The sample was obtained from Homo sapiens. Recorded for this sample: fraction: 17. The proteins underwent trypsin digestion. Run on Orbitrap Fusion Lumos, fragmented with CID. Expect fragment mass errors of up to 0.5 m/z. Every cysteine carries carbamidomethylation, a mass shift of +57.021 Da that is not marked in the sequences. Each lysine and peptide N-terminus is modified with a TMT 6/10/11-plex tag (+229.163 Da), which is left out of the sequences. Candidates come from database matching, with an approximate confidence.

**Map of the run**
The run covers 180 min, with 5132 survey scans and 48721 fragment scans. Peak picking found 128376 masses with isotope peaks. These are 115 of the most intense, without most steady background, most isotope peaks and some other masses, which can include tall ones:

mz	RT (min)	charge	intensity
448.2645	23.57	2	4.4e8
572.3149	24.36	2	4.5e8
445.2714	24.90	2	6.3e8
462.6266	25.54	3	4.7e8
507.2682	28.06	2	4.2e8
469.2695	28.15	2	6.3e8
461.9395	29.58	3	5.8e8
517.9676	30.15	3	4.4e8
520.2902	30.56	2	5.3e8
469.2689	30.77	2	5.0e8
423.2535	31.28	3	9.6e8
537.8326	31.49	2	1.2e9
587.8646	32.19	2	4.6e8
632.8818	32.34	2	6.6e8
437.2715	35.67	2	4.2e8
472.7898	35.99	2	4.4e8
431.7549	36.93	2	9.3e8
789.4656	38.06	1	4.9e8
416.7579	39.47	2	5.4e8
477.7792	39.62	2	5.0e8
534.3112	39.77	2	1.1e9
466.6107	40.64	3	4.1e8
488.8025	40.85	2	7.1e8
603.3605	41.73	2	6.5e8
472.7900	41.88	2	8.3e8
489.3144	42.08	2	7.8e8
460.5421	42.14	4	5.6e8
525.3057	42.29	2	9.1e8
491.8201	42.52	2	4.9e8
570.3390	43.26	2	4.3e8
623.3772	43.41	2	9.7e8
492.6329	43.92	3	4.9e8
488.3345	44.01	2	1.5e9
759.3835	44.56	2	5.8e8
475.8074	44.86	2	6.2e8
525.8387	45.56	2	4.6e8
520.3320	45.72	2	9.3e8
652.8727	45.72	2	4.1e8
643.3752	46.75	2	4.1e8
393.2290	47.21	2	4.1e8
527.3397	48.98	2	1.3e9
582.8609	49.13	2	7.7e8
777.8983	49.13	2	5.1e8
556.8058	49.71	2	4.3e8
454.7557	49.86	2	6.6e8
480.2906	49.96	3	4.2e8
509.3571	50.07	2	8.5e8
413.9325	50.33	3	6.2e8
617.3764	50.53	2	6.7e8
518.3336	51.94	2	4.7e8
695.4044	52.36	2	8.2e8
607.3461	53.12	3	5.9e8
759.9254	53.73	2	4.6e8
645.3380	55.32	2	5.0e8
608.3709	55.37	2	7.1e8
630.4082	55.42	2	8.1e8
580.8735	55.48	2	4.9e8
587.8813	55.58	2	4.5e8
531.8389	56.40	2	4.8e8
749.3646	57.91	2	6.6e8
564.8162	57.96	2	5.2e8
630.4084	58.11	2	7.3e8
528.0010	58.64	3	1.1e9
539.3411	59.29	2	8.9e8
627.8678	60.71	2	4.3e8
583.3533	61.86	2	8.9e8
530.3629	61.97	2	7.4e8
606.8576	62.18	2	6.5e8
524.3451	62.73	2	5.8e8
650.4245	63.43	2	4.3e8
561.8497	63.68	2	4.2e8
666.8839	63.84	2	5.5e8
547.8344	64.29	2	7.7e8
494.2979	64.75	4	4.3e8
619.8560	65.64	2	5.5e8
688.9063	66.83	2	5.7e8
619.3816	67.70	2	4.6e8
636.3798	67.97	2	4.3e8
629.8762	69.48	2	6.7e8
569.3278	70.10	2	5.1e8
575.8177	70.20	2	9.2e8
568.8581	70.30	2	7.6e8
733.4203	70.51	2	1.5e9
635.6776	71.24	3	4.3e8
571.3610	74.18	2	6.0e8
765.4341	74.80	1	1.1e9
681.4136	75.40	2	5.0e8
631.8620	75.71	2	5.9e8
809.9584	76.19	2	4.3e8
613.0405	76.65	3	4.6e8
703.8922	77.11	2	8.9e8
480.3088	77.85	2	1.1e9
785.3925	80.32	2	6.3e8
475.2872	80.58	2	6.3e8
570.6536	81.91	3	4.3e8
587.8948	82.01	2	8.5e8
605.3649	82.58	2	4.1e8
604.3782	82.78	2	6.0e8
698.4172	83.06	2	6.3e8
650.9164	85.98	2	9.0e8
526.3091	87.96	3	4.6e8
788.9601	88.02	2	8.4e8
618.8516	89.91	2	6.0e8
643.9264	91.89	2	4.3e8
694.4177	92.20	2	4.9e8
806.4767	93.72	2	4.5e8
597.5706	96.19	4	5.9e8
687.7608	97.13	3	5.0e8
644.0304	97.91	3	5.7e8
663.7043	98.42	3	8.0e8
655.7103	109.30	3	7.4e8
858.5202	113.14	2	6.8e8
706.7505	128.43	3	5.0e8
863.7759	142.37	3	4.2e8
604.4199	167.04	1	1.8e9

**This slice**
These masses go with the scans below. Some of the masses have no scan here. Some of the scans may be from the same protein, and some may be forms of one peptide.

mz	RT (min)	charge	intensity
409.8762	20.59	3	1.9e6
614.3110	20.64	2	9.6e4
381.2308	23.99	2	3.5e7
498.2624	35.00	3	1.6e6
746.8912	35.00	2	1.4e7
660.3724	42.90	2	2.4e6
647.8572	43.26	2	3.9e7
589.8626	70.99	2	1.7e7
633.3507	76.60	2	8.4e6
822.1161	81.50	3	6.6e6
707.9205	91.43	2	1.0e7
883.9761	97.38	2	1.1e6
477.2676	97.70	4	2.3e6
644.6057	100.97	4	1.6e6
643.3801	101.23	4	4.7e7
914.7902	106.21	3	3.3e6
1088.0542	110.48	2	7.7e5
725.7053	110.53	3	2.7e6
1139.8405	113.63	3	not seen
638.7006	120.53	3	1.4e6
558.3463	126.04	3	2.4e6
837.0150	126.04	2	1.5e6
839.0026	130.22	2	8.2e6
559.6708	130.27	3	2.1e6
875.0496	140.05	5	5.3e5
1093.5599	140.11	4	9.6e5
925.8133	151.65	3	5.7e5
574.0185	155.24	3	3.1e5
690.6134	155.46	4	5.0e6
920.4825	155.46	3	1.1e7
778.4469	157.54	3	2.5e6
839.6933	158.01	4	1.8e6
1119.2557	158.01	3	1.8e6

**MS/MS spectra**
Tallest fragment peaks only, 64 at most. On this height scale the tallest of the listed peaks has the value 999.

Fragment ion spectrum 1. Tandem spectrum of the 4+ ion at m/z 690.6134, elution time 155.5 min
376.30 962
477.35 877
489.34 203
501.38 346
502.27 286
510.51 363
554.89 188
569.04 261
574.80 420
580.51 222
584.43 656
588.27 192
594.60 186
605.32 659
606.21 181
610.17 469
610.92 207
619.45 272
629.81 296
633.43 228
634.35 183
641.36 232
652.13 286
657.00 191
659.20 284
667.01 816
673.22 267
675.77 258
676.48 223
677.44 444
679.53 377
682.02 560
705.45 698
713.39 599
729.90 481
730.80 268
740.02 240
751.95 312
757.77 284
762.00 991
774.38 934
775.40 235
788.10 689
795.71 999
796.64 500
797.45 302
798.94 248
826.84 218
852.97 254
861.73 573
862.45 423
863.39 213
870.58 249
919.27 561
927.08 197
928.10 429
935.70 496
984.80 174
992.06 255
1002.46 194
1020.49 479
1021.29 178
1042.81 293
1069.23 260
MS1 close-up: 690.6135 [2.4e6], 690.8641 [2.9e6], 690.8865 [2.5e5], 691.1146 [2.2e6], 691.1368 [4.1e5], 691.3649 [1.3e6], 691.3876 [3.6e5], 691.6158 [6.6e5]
Marked peaks: 376.30 y1 | 477.35 y2 | 605.32 y3 | 676.48 y4 | 554.89 y8 2+ | 619.45 y9 2+ | 675.77 y10 2+ | 740.02 y11 2+ | 870.58 y13 2+ | 928.10 y14 2+ | 501.38 b3 | 588.27 b4 | 774.38 b6 | 1020.49 b8 | 705.45 b11 2+ | 762.00 b12 2+ | 935.70 b15 2+ | 992.06 b16 2+ | 1002.46 b8-H2O | 852.97 b14-H2O 2+ | 1069.23 b18-H2O 2+ | 641.36 b5-H2O or b10 2+ | 606.21 y3 M+1 | 775.40 b6 M+1
ID: SIASADMDFNQLEAFLTAQTK [confident, 99%]
From: COMM domain-containing protein 1 (COMMD1, Q8N668)

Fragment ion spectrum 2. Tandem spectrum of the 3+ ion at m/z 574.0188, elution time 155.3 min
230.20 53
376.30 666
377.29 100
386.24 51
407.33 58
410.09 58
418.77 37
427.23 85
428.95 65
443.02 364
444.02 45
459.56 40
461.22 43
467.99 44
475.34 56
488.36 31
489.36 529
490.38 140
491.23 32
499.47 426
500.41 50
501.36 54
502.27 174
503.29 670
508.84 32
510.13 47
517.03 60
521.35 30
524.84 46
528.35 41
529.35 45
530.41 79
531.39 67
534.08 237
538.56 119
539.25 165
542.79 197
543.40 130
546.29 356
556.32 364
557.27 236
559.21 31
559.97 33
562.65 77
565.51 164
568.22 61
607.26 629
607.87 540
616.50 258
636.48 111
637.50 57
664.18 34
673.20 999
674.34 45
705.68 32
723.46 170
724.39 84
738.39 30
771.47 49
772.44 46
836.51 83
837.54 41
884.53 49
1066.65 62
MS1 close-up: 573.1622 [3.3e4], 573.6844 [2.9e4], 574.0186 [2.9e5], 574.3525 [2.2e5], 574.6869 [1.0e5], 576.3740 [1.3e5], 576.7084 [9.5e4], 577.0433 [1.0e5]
Marked peaks: 376.30 y1 | 489.36 y2 | 636.48 y3 | 723.46 y4 | 836.51 y5 | 418.77 y5 2+ | 475.34 y6 2+ | 529.35 b3 | 771.47 b5 | 386.24 b5 2+ | 884.53 b6 | 443.02 b6 2+ | 499.47 b7 2+ | 542.79 b8 2+ | 616.50 b9 2+ | 673.20 b10 2+ | 1066.65 b8-H2O | 534.08 b8-H2O 2+ | 607.26 b9-H2O 2+ | 501.36 a3 | 377.29 y1 M+1 | 490.38 y2 M+1 | 637.50 y3 M+1 | 724.39 y4 M+1 | 837.54 y5 M+1
ID: DIAQNILSFLK [confident, 99%]
From: Erythroid differentiation-related factor 1 (EDRF1, Q3B7T1)

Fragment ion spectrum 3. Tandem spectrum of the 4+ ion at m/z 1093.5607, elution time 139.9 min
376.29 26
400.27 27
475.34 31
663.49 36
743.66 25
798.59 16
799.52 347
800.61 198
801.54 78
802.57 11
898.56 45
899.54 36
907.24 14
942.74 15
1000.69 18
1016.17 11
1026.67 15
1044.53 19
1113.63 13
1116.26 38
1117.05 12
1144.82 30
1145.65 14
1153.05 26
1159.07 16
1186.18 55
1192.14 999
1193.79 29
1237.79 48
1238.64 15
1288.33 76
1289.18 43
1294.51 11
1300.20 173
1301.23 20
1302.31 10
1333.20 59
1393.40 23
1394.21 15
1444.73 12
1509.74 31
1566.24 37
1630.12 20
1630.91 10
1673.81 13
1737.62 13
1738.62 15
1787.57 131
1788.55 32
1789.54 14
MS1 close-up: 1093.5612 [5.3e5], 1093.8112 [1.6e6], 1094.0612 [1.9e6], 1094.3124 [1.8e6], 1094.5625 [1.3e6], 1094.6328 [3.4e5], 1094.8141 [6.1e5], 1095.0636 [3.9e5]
Marked peaks: 376.29 y1 | 475.34 y2 | 799.52 y5 | 400.27 y5 2+ | 898.56 y6 | 663.49 b9 2+ | 1144.82 b17 2+ | 1237.79 b19 2+ | 1288.33 b20 2+ | 1393.40 b22 2+ | 1566.24 b25 2+ | 1630.12 b26 2+ | 800.61 y5 M+1
ID: QTRPVQSWLCDPDAM[Oxidation]EQGETPLTMLQSQVPNIVK [probable, 95%]
From: Cullin-associated NEDD8-dissociated protein 1 (CAND1, Q86VP6)

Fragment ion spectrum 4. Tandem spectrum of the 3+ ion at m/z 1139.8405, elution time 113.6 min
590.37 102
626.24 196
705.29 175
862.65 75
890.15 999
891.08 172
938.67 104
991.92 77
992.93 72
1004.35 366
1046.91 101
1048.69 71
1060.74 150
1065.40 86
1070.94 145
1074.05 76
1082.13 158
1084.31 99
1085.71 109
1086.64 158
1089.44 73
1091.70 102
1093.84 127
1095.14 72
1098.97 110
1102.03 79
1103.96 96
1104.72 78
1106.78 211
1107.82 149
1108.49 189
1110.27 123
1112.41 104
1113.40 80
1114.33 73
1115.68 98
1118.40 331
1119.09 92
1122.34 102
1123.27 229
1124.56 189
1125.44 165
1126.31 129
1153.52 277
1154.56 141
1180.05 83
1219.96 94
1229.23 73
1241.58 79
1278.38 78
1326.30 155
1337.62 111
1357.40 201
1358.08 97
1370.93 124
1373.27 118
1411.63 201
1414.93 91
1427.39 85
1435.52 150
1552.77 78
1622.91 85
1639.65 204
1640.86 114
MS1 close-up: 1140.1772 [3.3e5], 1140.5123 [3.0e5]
Marked peaks: 1153.52 y9 | 890.15 y14 2+ | 1004.35 y16 2+ | 1118.40 y18 2+ | 1357.40 y22 2+ | 1414.93 y23 2+ | 590.37 b3 | 705.29 b4 | 1411.63 b10 | 1639.65 b12 | 1370.93 b21 2+ | 1108.49 b7-NH3 | 1154.56 y9 M+1
ID: MNDDWAYGNDIDARPWDFQAEECTLR [probable, 90%]
From: Striatin-interacting protein 2 (STRIP2, Q9ULQ0)

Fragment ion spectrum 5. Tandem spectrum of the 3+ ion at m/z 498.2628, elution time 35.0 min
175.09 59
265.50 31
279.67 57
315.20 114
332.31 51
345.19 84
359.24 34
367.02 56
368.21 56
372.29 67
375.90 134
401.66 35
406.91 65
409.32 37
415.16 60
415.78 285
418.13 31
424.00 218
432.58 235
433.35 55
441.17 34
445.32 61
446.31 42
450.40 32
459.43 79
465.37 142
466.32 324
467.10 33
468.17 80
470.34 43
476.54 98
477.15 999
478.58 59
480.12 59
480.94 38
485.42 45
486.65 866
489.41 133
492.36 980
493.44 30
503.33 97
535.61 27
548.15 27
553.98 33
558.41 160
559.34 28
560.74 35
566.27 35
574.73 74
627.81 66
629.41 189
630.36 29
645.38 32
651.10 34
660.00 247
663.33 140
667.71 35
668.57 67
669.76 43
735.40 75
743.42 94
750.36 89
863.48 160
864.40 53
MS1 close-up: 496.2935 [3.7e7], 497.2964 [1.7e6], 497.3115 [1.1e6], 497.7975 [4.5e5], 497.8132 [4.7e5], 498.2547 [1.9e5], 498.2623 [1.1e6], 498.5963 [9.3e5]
Marked peaks: 175.09 y1 | 345.19 y3 | 503.33 y5 | 663.33 y6 | 332.31 y6 2+ | 750.36 y7 | 375.90 y7 2+ | 432.58 y8 2+ | 445.32 b2 | 558.41 b3 | 629.41 b4 | 315.20 b4 2+ | 743.42 b5 | 415.78 b6 2+ | 660.00 b11 2+ | 486.65 b7-H2O 2+ | 492.36 precursor-H2O 3+ | 559.34 b3 M+1 | 630.36 b4 M+1
ID: NTLANSCGTGIR [confident, 99%]
From: Nucleus accumbens-associated protein 2 (NACC2, Q96BF6) (or a close relative)

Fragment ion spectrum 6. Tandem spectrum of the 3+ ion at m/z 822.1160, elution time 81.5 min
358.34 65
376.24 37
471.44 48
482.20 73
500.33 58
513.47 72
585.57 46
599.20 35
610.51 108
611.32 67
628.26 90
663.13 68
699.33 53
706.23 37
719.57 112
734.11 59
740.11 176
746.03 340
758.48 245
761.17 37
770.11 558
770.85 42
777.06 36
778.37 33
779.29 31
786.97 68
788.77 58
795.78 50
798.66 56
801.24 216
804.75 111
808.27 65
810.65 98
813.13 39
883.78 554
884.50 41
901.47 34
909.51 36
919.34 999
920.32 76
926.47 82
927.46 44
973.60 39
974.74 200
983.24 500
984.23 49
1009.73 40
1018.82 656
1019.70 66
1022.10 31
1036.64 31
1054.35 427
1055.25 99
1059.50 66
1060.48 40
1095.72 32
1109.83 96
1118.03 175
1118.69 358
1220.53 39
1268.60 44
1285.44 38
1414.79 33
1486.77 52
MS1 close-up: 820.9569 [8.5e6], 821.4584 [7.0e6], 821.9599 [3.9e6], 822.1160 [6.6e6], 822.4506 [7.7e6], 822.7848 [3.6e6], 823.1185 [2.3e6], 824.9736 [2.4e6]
Marked peaks: no assignments
ID: unassigned

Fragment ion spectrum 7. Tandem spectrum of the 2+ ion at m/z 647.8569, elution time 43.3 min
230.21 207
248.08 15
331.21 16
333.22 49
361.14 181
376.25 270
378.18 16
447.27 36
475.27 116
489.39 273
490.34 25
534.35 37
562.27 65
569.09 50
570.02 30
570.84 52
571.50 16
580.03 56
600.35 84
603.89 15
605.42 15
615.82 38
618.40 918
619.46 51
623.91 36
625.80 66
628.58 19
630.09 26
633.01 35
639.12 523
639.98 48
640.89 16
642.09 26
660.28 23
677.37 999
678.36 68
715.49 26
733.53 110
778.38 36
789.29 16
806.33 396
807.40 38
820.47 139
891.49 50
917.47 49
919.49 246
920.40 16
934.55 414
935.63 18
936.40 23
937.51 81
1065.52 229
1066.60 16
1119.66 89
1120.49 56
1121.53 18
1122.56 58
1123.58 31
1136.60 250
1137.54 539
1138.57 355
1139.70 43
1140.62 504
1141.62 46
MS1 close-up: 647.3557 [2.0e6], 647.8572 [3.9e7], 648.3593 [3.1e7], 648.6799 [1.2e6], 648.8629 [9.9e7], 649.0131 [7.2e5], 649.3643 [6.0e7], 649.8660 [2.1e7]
Marked peaks: 376.25 y1 | 489.39 y2 | 618.40 y3 | 733.53 y4 | 820.47 y5 | 934.55 y6 | 361.14 b1 | 475.27 b2 | 562.27 b3 | 677.37 b4 | 806.33 b5 | 919.49 b6 | 600.35 y3-H2O | 715.49 y4-H2O | 917.47 y6-NH3 | 660.28 b4-NH3 | 789.29 b5-NH3 | 333.22 a1 | 447.27 a2 | 534.35 a3 | 778.38 a5 | 891.49 a6 | 639.12 precursor-H2O 2+ | 490.34 y2 M+1 | 619.46 y3 M+1 | 678.36 b4 M+1 | 807.40 b5 M+1 | 920.40 b6 M+1 | 935.63 y6 M+1
ID: MNSDEIK [confident, 99%]
From: Large subunit GTPase 1 homolog (LSG1, Q9H089)

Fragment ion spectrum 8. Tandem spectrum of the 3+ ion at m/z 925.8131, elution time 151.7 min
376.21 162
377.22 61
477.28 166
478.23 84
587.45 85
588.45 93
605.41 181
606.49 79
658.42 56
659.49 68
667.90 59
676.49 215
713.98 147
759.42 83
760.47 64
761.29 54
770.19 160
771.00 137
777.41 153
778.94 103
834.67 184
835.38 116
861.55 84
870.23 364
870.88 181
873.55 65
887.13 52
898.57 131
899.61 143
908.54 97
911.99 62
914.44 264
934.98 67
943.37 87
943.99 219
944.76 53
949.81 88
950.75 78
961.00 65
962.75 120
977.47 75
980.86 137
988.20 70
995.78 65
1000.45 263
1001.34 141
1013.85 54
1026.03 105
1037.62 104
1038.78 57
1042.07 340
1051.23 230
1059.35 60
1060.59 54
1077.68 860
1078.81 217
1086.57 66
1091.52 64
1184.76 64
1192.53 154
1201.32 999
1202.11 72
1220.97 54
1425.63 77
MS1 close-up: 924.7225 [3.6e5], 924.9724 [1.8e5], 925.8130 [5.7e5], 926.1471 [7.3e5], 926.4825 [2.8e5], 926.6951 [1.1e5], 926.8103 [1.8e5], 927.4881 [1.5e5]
Compared with scan 1, this peptide measures about 15.99 Da heavier. Shared peaks include scan 1's y1, y2, y3 and y13 2+. Moved by the same mass, divided by the ion's charge: that scan's b12 2+ to 770.19, b15 2+ to 943.37, b16 2+ to 1000.45.
Marked peaks: 376.21 y1 | 477.28 y2 | 605.41 y3 | 777.41 y5 | 1037.62 y7 | 870.88 y13 2+ | 1425.63 b11 | 770.19 b12 2+ | 834.67 b13 2+ | 943.37 b15 2+ | 1000.45 b16 2+ | 658.42 y4-H2O | 759.42 y5-H2O | 873.55 y6-NH3 | 1091.52 y8-NH3 | 606.49 y3 M+1 | 1038.78 y7 M+1
ID: SIASADM[Oxidation]DFNQLEAFLTAQTK [confident, 99%]
From: COMM domain-containing protein 1 (COMMD1, Q8N668)

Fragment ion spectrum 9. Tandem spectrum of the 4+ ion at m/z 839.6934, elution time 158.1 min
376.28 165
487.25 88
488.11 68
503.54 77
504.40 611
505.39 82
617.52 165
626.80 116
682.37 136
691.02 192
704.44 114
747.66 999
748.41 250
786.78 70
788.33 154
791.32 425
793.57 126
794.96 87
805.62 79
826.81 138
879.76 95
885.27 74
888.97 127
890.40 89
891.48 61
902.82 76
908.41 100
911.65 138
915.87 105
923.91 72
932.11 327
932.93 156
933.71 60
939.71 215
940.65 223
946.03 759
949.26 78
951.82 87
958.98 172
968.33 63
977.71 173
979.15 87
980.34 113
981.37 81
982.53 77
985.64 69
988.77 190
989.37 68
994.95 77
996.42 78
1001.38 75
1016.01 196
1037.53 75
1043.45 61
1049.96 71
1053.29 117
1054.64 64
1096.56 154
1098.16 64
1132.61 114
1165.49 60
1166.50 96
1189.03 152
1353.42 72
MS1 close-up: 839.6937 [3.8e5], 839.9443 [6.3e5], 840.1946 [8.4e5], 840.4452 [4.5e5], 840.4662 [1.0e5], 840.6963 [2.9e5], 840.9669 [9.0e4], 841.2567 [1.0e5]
Marked peaks: 376.28 y1 | 504.40 y2 | 617.52 y3 | 704.44 y4 | 788.33 y12 2+ | 888.97 y14 2+ | 932.11 y15 2+ | 988.77 y16 2+ | 890.40 b6 | 1037.53 b7 | 1165.49 b8 | 747.66 b11 2+ | 791.32 b12 2+ | 1189.03 b20 2+ | 879.76 y14-H2O 2+ | 1096.56 b18 2+ or y18 2+ | 505.39 y2 M+1
ID: SPLM[Oxidation]SEFQSQISSNPELAAIFESIQK [probable, 90%]
From: Cullin-associated NEDD8-dissociated protein 1 (CAND1, Q86VP6)

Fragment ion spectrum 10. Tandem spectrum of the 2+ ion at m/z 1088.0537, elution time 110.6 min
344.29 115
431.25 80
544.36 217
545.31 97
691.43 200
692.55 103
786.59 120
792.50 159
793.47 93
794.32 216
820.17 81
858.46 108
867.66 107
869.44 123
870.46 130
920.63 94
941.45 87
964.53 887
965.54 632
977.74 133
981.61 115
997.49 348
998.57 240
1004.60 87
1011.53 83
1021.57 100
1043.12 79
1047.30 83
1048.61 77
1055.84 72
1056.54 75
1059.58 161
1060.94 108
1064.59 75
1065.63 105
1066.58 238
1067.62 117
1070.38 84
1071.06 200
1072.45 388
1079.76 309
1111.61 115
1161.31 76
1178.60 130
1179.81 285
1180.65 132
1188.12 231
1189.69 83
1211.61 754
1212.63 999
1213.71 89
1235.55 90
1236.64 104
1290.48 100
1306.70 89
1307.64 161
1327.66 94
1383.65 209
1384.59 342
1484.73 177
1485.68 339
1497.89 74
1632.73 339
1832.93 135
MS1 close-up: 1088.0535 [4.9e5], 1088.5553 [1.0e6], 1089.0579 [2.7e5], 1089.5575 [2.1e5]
Marked peaks: 869.44 y7 | 997.49 y9 | 1211.61 y11 | 1383.65 y13 | 1484.73 y14 | 344.29 b1 | 431.25 b2 | 544.36 b3 | 691.43 b4 | 792.50 b5 | 964.53 b7 | 1065.63 b8 | 1178.60 b9 | 1235.55 b10 | 1306.70 b11 | 794.32 y6-H2O | 1048.61 b8-NH3 | 545.31 b3 M+1 | 793.47 b5 M+1 | 965.54 b7 M+1 | 998.57 y9 M+1
ID: NSLFTGDTLGAGQFSFQR [confident, 99%]
From: Sec1 family domain-containing protein 1 (SCFD1, Q8WVM8)

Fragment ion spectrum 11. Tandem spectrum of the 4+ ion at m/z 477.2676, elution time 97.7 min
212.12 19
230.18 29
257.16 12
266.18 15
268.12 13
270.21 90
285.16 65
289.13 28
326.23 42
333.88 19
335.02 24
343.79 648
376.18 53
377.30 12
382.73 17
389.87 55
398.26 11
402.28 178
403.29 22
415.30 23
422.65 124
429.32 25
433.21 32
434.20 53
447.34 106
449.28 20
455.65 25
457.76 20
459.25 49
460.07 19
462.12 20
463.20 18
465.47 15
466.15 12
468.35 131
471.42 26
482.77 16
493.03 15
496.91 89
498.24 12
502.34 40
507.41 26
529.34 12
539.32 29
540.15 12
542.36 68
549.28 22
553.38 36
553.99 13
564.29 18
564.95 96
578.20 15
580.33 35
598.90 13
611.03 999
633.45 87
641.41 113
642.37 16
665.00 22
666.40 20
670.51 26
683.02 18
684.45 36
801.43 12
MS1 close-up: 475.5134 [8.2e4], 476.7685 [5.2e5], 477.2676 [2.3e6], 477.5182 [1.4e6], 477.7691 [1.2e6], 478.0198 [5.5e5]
Marked peaks: 289.13 y2 | 402.28 y3 | 539.32 y4 | 270.21 y4 2+ | 343.79 y5 2+ | 457.76 y7 2+ | 507.41 y8 2+ | 564.95 y9 2+ | 633.45 y10 2+ | 422.65 y10 3+ | 429.32 b2 | 542.36 b3 | 641.41 b4 | 447.34 b6 2+ | 496.91 b7 2+ | 553.38 b8 2+ | 611.03 b9 2+ | 684.45 b10 2+ | 403.29 y3 M+1 | 540.15 y4 M+1 | 642.37 b4 M+1
ID: QALVHDVLDFHLNR [confident, 99%]
From: Sec1 family domain-containing protein 1 (SCFD1, Q8WVM8)

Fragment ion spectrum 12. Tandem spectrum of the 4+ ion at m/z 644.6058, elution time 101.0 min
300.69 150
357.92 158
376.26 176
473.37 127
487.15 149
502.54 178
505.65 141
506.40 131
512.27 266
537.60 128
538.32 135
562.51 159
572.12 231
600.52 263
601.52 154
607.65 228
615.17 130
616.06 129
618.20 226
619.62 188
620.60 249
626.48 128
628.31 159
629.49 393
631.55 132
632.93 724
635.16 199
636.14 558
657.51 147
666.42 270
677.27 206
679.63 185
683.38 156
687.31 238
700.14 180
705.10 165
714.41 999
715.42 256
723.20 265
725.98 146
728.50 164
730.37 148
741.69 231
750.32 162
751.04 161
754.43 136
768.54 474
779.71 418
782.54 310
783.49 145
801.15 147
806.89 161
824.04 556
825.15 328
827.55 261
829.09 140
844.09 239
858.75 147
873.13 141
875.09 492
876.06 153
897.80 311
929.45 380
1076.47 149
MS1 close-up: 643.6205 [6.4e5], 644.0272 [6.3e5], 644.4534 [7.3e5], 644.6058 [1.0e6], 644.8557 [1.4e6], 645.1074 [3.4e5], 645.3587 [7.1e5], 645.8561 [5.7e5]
Marked peaks: 782.54 y6 | 929.45 y7 | 1076.47 y8 | 875.09 y12 2+ | 600.52 b3 | 714.41 b4 | 827.55 b5 | 700.14 b8 2+ | 824.04 b10 2+ | 897.80 b11 2+ | 715.42 b4 M+1 | 783.49 y6 M+1
ID: QIENIVDKTFFHQENVR [confident, 99%]
From: Large subunit GTPase 1 homolog (LSG1, Q9H089)

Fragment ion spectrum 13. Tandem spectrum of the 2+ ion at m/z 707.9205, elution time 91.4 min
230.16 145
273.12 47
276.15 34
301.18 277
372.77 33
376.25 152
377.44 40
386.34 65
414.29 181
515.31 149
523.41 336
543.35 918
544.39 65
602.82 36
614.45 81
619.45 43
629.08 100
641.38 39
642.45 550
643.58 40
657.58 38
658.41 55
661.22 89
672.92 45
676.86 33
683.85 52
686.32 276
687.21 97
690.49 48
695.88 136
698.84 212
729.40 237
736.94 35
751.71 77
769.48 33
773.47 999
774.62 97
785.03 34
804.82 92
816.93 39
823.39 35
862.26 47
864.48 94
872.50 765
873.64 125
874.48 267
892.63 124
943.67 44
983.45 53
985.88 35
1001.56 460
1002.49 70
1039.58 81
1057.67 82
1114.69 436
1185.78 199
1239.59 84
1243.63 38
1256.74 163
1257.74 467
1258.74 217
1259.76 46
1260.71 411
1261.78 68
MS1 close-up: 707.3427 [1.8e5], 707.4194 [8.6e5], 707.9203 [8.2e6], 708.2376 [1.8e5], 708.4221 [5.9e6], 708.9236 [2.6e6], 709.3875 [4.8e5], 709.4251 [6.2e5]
Marked peaks: 376.25 y1 | 523.41 y2 | 686.32 y3 | 773.47 y4 | 872.50 y5 | 1001.56 y6 | 1114.69 y7 | 301.18 b1 | 414.29 b2 | 543.35 b3 | 642.45 b4 | 729.40 b5 | 892.63 b6 | 1039.58 b7 | 983.45 y6-H2O | 874.48 b6-H2O | 273.12 a1 | 386.34 a2 | 515.31 a3 | 614.45 a4 | 864.48 a6 | 698.84 precursor-H2O 2+ | 377.44 y1 M+1 | 544.39 b3 M+1 | 643.58 b4 M+1 | 687.21 y3 M+1 | 774.62 y4 M+1 | 873.64 y5 M+1 | 1002.49 y6 M+1
ID: ALEVSYFK [confident, 99%]
From: COP9 signalosome complex subunit 5 (COPS5, Q92905)

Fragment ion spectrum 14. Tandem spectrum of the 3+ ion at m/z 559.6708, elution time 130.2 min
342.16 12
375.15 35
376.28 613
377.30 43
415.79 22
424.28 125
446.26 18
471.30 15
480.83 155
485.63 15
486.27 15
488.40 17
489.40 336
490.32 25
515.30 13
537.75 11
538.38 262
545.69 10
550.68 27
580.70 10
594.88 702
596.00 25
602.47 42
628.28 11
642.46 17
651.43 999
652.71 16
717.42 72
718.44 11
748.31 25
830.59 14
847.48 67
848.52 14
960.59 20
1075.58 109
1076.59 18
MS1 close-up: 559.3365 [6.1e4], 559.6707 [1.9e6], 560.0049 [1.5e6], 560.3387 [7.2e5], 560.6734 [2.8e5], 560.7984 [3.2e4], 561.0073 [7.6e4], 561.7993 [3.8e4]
Marked peaks: 376.28 y1 | 489.40 y2 | 602.47 y3 | 717.42 y4 | 830.59 y5 | 377.30 b1 | 748.31 b4 | 847.48 b5 | 424.28 b5 2+ | 960.59 b6 | 480.83 b6 2+ | 1075.58 b7 | 538.38 b7 2+ | 594.88 b8 2+ | 490.32 y2 M+1 | 718.44 y4 M+1 | 848.52 b5 M+1 | 1076.59 b7 M+1
ID: FQDQVLDLLK [confident, 99%]
From: Fanconi anemia group I protein (FANCI, Q9NVI1)

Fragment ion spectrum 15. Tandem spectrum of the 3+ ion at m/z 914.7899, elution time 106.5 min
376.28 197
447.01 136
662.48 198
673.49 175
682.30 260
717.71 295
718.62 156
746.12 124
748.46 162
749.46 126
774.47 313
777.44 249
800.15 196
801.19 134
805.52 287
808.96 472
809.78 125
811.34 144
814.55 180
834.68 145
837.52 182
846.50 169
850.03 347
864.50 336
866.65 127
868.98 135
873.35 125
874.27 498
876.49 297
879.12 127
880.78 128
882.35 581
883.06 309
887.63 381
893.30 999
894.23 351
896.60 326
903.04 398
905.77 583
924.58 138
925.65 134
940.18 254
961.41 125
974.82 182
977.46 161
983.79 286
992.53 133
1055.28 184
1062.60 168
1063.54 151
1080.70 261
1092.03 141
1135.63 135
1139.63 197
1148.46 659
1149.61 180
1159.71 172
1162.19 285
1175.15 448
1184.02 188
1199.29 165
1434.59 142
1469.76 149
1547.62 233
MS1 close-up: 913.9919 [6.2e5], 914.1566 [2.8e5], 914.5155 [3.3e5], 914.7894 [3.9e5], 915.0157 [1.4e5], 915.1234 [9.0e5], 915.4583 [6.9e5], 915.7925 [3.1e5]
Marked peaks: 376.28 y1 | 662.48 y4 | 777.44 y5 | 864.50 y6 | 977.46 y7 | 905.77 y15 2+ | 1055.28 y18 2+ | 876.49 b6 | 1062.60 b8 | 682.30 b11 2+ | 1434.59 b12 | 717.71 b12 2+ | 1547.62 b13 | 774.47 b13 2+ | 940.18 b16 2+ | 983.79 b17 2+ | 1148.46 b20 2+ | 1184.02 b21 2+ | 846.50 y6-H2O | 896.60 y15-H2O 2+ | 673.49 b11-H2O 2+ | 808.96 b14-H2O 2+ | 874.27 b15-H2O 2+ | 1139.63 b20-H2O 2+ | 1175.15 b21-H2O 2+
ID: SIM[Oxidation]GLEGEDEGAISMLSDNTAK [confident, 99%]
From: Sec1 family domain-containing protein 1 (SCFD1, Q8WVM8)

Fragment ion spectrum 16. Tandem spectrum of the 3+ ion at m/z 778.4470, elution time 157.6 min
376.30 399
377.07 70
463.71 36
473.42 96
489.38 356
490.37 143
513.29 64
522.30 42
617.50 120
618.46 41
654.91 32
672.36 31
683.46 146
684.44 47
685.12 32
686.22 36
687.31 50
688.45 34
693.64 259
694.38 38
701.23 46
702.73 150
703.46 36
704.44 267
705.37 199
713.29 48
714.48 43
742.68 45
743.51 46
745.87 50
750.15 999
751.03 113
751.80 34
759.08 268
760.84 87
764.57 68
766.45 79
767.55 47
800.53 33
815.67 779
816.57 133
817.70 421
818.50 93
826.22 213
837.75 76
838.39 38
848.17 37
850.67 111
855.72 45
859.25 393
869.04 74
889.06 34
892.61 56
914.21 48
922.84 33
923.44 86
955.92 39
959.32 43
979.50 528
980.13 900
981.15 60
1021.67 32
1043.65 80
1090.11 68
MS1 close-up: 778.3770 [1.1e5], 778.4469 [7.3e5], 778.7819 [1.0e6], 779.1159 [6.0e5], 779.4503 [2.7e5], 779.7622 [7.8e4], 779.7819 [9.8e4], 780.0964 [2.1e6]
Marked peaks: 376.30 y1 | 489.38 y2 | 617.50 y3 | 704.44 y4 | 817.70 y5 | 672.36 b4 | 743.51 b5 | 1043.65 b8 | 522.30 b8 2+ | 702.73 b11 2+ | 759.08 b12 2+ | 815.67 b13 2+ | 859.25 b14 2+ | 923.44 b15 2+ | 979.50 b16 2+ | 800.53 y5-NH3 | 693.64 b11-H2O 2+ | 750.15 b12-H2O 2+ | 490.37 y2 M+1 | 618.46 y3 M+1
ID: NSQLANSVMQTLLSQLK [confident, 99%]
From: Fanconi anemia group I protein (FANCI, Q9NVI1)

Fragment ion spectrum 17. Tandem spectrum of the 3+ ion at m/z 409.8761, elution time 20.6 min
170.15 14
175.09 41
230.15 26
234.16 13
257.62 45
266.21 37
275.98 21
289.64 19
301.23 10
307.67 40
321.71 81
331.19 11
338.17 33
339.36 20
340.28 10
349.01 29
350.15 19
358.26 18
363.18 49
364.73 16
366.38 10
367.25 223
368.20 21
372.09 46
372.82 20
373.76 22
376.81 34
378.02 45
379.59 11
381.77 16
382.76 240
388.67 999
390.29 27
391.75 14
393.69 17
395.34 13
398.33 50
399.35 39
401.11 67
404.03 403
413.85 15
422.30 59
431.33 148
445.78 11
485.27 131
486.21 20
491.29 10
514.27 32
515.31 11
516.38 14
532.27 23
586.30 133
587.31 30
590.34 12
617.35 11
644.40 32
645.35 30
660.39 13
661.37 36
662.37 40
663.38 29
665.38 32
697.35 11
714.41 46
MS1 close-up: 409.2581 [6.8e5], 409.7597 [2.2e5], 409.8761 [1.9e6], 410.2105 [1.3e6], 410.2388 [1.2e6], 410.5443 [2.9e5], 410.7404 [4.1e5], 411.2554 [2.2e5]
Marked peaks: 175.09 y1 | 338.17 y2 | 485.27 y3 | 586.30 y4 | 714.41 y5 | 431.33 y6 2+ | 367.25 b1 | 514.27 b2 | 321.71 b3 2+ | 404.03 precursor-H2O 3+ | 368.20 b1 M+1 | 486.21 y3 M+1 | 515.31 b2 M+1 | 587.31 y4 M+1
ID: HM[Oxidation]QTFYR [confident, 99%]
From: Lariat debranching enzyme (DBR1, Q9UK59)

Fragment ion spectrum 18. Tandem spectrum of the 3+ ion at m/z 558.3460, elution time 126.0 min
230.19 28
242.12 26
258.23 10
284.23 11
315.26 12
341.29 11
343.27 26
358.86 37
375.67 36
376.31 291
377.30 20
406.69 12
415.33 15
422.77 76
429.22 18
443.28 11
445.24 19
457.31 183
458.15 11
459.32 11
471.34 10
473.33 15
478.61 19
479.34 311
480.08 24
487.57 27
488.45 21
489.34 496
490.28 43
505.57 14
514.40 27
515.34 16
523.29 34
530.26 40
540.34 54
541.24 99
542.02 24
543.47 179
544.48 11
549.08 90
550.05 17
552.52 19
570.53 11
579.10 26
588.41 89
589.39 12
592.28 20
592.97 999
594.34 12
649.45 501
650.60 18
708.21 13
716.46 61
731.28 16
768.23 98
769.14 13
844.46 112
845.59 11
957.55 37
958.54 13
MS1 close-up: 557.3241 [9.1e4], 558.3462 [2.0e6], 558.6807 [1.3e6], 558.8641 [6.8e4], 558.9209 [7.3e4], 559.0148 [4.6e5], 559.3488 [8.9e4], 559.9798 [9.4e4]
Marked peaks: 376.31 y1 | 489.34 y2 | 588.41 y3 | 716.46 y4 | 358.86 y4 2+ | 844.46 b6 | 422.77 b6 2+ | 957.55 b7 | 479.34 b7 2+ | 543.47 b8 2+ | 592.97 b9 2+ | 649.45 b10 2+ | 377.30 y1 M+1 | 490.28 y2 M+1 | 589.39 y3 M+1 | 845.59 b6 M+1 | 958.54 b7 M+1
ID: ETAEALLQVLK [confident, 98%]
From: Methylenetetrahydrofolate reductase (NADPH) (MTHFR, P42898)

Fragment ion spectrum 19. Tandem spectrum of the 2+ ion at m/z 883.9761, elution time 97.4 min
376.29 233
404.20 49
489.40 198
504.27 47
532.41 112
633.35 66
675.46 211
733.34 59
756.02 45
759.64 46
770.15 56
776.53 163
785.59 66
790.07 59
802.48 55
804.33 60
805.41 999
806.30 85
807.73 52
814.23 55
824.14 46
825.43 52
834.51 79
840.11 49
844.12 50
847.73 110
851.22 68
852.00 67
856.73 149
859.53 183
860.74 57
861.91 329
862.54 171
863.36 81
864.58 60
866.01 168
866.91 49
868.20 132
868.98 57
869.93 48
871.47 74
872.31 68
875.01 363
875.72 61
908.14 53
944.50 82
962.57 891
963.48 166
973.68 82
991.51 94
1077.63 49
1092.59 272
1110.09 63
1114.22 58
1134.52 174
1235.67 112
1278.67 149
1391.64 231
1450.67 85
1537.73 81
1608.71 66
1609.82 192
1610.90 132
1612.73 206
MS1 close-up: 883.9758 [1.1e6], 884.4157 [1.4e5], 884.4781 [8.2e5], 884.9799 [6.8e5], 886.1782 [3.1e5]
Marked peaks: 489.40 y2 | 675.46 y3 | 776.53 y4 | 962.57 y5 | 1077.63 y6 | 1134.52 y7 | 1235.67 y8 | 1450.67 y10 | 404.20 b2 | 532.41 b3 | 633.35 b4 | 805.41 b6 | 991.51 b7 | 1092.59 b8 | 1278.67 b9 | 1391.64 b10 | 944.50 y5-H2O | 504.27 a3 | 376.29 y1 or a2 | 875.01 precursor-H2O 2+ | 806.30 b6 M+1 | 963.48 y5 M+1
ID: SSQTGDWTWLK [confident, 99%]
From: Erythroid differentiation-related factor 1 (EDRF1, Q3B7T1)

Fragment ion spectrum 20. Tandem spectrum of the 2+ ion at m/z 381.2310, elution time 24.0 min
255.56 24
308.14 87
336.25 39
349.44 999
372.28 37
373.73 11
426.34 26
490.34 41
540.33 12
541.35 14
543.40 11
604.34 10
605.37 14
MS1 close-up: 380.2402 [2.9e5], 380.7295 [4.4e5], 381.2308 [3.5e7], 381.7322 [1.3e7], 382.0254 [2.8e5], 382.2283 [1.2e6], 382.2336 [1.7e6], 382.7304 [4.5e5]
Marked peaks: no assignments
ID: unknown

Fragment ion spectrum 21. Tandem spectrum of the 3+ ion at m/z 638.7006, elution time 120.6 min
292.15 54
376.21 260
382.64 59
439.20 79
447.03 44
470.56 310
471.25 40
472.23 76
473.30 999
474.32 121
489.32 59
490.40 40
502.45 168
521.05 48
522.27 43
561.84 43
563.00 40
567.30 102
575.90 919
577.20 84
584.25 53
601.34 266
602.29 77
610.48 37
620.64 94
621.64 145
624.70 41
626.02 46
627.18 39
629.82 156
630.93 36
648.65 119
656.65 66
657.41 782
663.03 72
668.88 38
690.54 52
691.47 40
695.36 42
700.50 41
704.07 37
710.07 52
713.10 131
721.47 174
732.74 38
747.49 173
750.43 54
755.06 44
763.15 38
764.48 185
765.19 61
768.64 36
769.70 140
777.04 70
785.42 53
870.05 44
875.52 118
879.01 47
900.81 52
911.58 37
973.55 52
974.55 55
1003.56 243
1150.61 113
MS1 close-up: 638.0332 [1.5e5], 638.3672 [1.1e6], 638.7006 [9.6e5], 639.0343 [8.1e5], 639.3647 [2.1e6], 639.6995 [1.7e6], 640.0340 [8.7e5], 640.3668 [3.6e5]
Marked peaks: 376.21 y1 | 473.30 y2 | 601.34 y3 | 764.48 y4 | 911.58 y5 | 713.10 y10 2+ | 577.20 b3 | 747.49 b5 | 875.52 b6 | 1003.56 b7 | 502.45 b7 2+ | 1150.61 b8 | 575.90 b8 2+ | 657.41 b9 2+ | 721.47 b10 2+ | 769.70 b11 2+ | 567.30 b8-H2O 2+ or b8-NH3 2+ | 474.32 y2 M+1 | 602.29 y3 M+1
ID: IFSAVQQFYQPK [confident, 99%]
From: Fanconi anemia group I protein (FANCI, Q9NVI1)

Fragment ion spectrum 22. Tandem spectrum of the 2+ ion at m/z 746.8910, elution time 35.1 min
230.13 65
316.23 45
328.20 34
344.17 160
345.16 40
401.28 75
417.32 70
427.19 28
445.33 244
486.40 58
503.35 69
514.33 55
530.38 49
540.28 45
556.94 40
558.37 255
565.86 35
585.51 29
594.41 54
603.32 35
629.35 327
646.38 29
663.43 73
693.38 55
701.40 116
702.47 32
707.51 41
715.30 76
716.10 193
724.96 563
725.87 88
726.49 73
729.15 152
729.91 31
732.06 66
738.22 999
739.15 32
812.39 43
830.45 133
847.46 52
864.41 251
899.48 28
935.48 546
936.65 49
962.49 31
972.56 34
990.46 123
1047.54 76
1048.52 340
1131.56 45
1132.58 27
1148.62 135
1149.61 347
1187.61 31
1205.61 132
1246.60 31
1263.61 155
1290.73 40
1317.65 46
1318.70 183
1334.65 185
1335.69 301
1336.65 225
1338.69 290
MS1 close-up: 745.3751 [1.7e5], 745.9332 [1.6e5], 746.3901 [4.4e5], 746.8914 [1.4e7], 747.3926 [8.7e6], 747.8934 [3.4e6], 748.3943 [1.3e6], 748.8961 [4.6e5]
The same neutral mass as scan 5, in a different charge state and at about the same time. The peaks in common include that scan's b2, b3, b4, y5 and y6.
Marked peaks: 503.35 y5 | 663.43 y6 | 864.41 y8 | 935.48 y9 | 1048.52 y10 | 1149.61 y11 | 344.17 b1 | 445.33 b2 | 558.37 b3 | 629.35 b4 | 830.45 b6 | 990.46 b7 | 1047.54 b8 | 1148.62 b9 | 1205.61 b10 | 1318.70 b11 | 328.20 y3-NH3 | 646.38 y6-NH3 | 847.46 y8-NH3 | 427.19 b2-H2O | 540.28 b3-H2O | 726.49 b5-NH3 | 812.39 b6-H2O | 972.56 b7-H2O | 1187.61 b10-H2O | 316.23 a1 | 417.32 a2 | 530.38 a3 | 962.49 a7 | 1290.73 a11 | 738.22 precursor-H2O 2+ | 936.65 y9 M+1
ID: NTLANSCGTGIR [confident, 99%]
From: Nucleus accumbens-associated protein 2 (NACC2, Q96BF6) (or a close relative)

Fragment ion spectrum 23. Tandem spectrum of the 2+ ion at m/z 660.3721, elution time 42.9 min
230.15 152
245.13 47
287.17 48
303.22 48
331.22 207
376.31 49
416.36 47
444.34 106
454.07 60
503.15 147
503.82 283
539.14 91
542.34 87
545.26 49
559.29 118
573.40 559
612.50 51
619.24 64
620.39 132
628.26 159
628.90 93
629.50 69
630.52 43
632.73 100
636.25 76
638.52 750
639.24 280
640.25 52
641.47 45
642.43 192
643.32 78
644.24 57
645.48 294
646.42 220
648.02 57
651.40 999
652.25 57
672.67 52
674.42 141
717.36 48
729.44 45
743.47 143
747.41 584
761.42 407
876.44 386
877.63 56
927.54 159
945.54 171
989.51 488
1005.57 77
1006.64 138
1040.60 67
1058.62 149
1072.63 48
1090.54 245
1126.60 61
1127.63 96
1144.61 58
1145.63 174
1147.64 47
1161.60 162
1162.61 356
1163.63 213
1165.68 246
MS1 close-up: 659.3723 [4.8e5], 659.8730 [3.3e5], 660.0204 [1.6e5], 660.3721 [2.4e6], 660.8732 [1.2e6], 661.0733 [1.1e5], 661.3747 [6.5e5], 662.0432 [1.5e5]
Marked peaks: 559.29 y5 | 747.41 y7 | 876.44 y8 | 989.51 y9 | 331.22 b1 | 444.34 b2 | 573.40 b3 | 674.42 b4 | 761.42 b5 | 945.54 b7 | 1058.62 b8 | 1145.63 b9 | 245.13 y2-NH3 | 542.34 y5-NH3 | 628.26 y6-H2O | 729.44 y7-H2O | 743.47 b5-H2O | 927.54 b7-H2O | 1040.60 b8-H2O | 1127.63 b9-H2O | 303.22 a1 | 416.36 a2 | 545.26 a3 | 651.40 precursor-H2O 2+ | 877.63 y8 M+1
ID: TIETSPSLSR [confident, 99%]
From: Fanconi anemia group I protein (FANCI, Q9NVI1)

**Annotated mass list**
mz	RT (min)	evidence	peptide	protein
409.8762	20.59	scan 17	HM[Oxidation]QTFYR	DBR1
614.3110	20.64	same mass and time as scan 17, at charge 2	HM[Oxidation]QTFYR	DBR1
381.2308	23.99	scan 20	not assigned	-
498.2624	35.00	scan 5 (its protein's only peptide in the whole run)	NTLANSCGTGIR	NACC2 (or a close relative) (rests on one peptide)
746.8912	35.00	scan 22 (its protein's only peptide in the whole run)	NTLANSCGTGIR	NACC2 (or a close relative) (rests on one peptide)
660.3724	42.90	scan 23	TIETSPSLSR	FANCI
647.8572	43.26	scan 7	MNSDEIK	LSG1
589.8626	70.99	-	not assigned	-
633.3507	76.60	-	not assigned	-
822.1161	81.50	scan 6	not assigned	-
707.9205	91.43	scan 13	ALEVSYFK	COPS5
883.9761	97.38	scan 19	SSQTGDWTWLK	EDRF1
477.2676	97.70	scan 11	QALVHDVLDFHLNR	SCFD1
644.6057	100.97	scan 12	QIENIVDKTFFHQENVR	LSG1
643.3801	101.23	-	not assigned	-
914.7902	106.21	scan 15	SIM[Oxidation]GLEGEDEGAISMLSDNTAK	SCFD1
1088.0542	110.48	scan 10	NSLFTGDTLGAGQFSFQR	SCFD1
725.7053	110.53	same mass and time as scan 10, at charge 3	NSLFTGDTLGAGQFSFQR	SCFD1
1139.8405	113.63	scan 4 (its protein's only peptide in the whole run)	MNDDWAYGNDIDARPWDFQAEECTLR	STRIP2 (rests on one peptide)
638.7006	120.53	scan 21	IFSAVQQFYQPK	FANCI
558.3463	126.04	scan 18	ETAEALLQVLK	MTHFR
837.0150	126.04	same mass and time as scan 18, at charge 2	ETAEALLQVLK	MTHFR
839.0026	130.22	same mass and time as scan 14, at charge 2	FQDQVLDLLK	FANCI
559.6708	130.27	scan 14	FQDQVLDLLK	FANCI
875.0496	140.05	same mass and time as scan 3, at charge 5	QTRPVQSWLCDPDAM[Oxidation]EQGETPLTMLQSQVPNIVK	CAND1
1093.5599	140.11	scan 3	QTRPVQSWLCDPDAM[Oxidation]EQGETPLTMLQSQVPNIVK	CAND1
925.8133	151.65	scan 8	SIASADM[Oxidation]DFNQLEAFLTAQTK	COMMD1
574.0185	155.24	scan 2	DIAQNILSFLK	EDRF1
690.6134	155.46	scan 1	SIASADMDFNQLEAFLTAQTK	COMMD1
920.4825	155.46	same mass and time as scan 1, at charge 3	SIASADMDFNQLEAFLTAQTK	COMMD1
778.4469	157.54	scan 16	NSQLANSVMQTLLSQLK	FANCI
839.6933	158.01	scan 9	SPLM[Oxidation]SEFQSQISSNPELAAIFESIQK	CAND1
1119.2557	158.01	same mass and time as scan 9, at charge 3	SPLM[Oxidation]SEFQSQISSNPELAAIFESIQK	CAND1

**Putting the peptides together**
- Scans 2 and 19: 2 peptides of Erythroid differentiation-related factor 1 (EDRF1, Q3B7T1). These scans cover residues 168-178 and 401-411 of its 1238 residues.
- Scans 3 and 9: 2 peptides of Cullin-associated NEDD8-dissociated protein 1 (CAND1, Q86VP6). These scans cover residues 404-437 and 1192-1217 of its 1230 residues.
- Scans 7 and 12: 2 peptides of Large subunit GTPase 1 homolog (LSG1, Q9H089). These scans cover residues 570-576 and 587-603 of its 658 residues.
- Scans 10, 11 and 15: 3 peptides of Sec1 family domain-containing protein 1 (SCFD1, Q8WVM8). These scans cover residues 238-255, 278-291 and 360-381 of its 642 residues.
- Scans 14, 16, 21 and 23: 4 peptides of Fanconi anemia group I protein (FANCI, Q9NVI1). These scans cover residues 322-331, 403-412, 616-632 and 915-926 of its 1328 residues.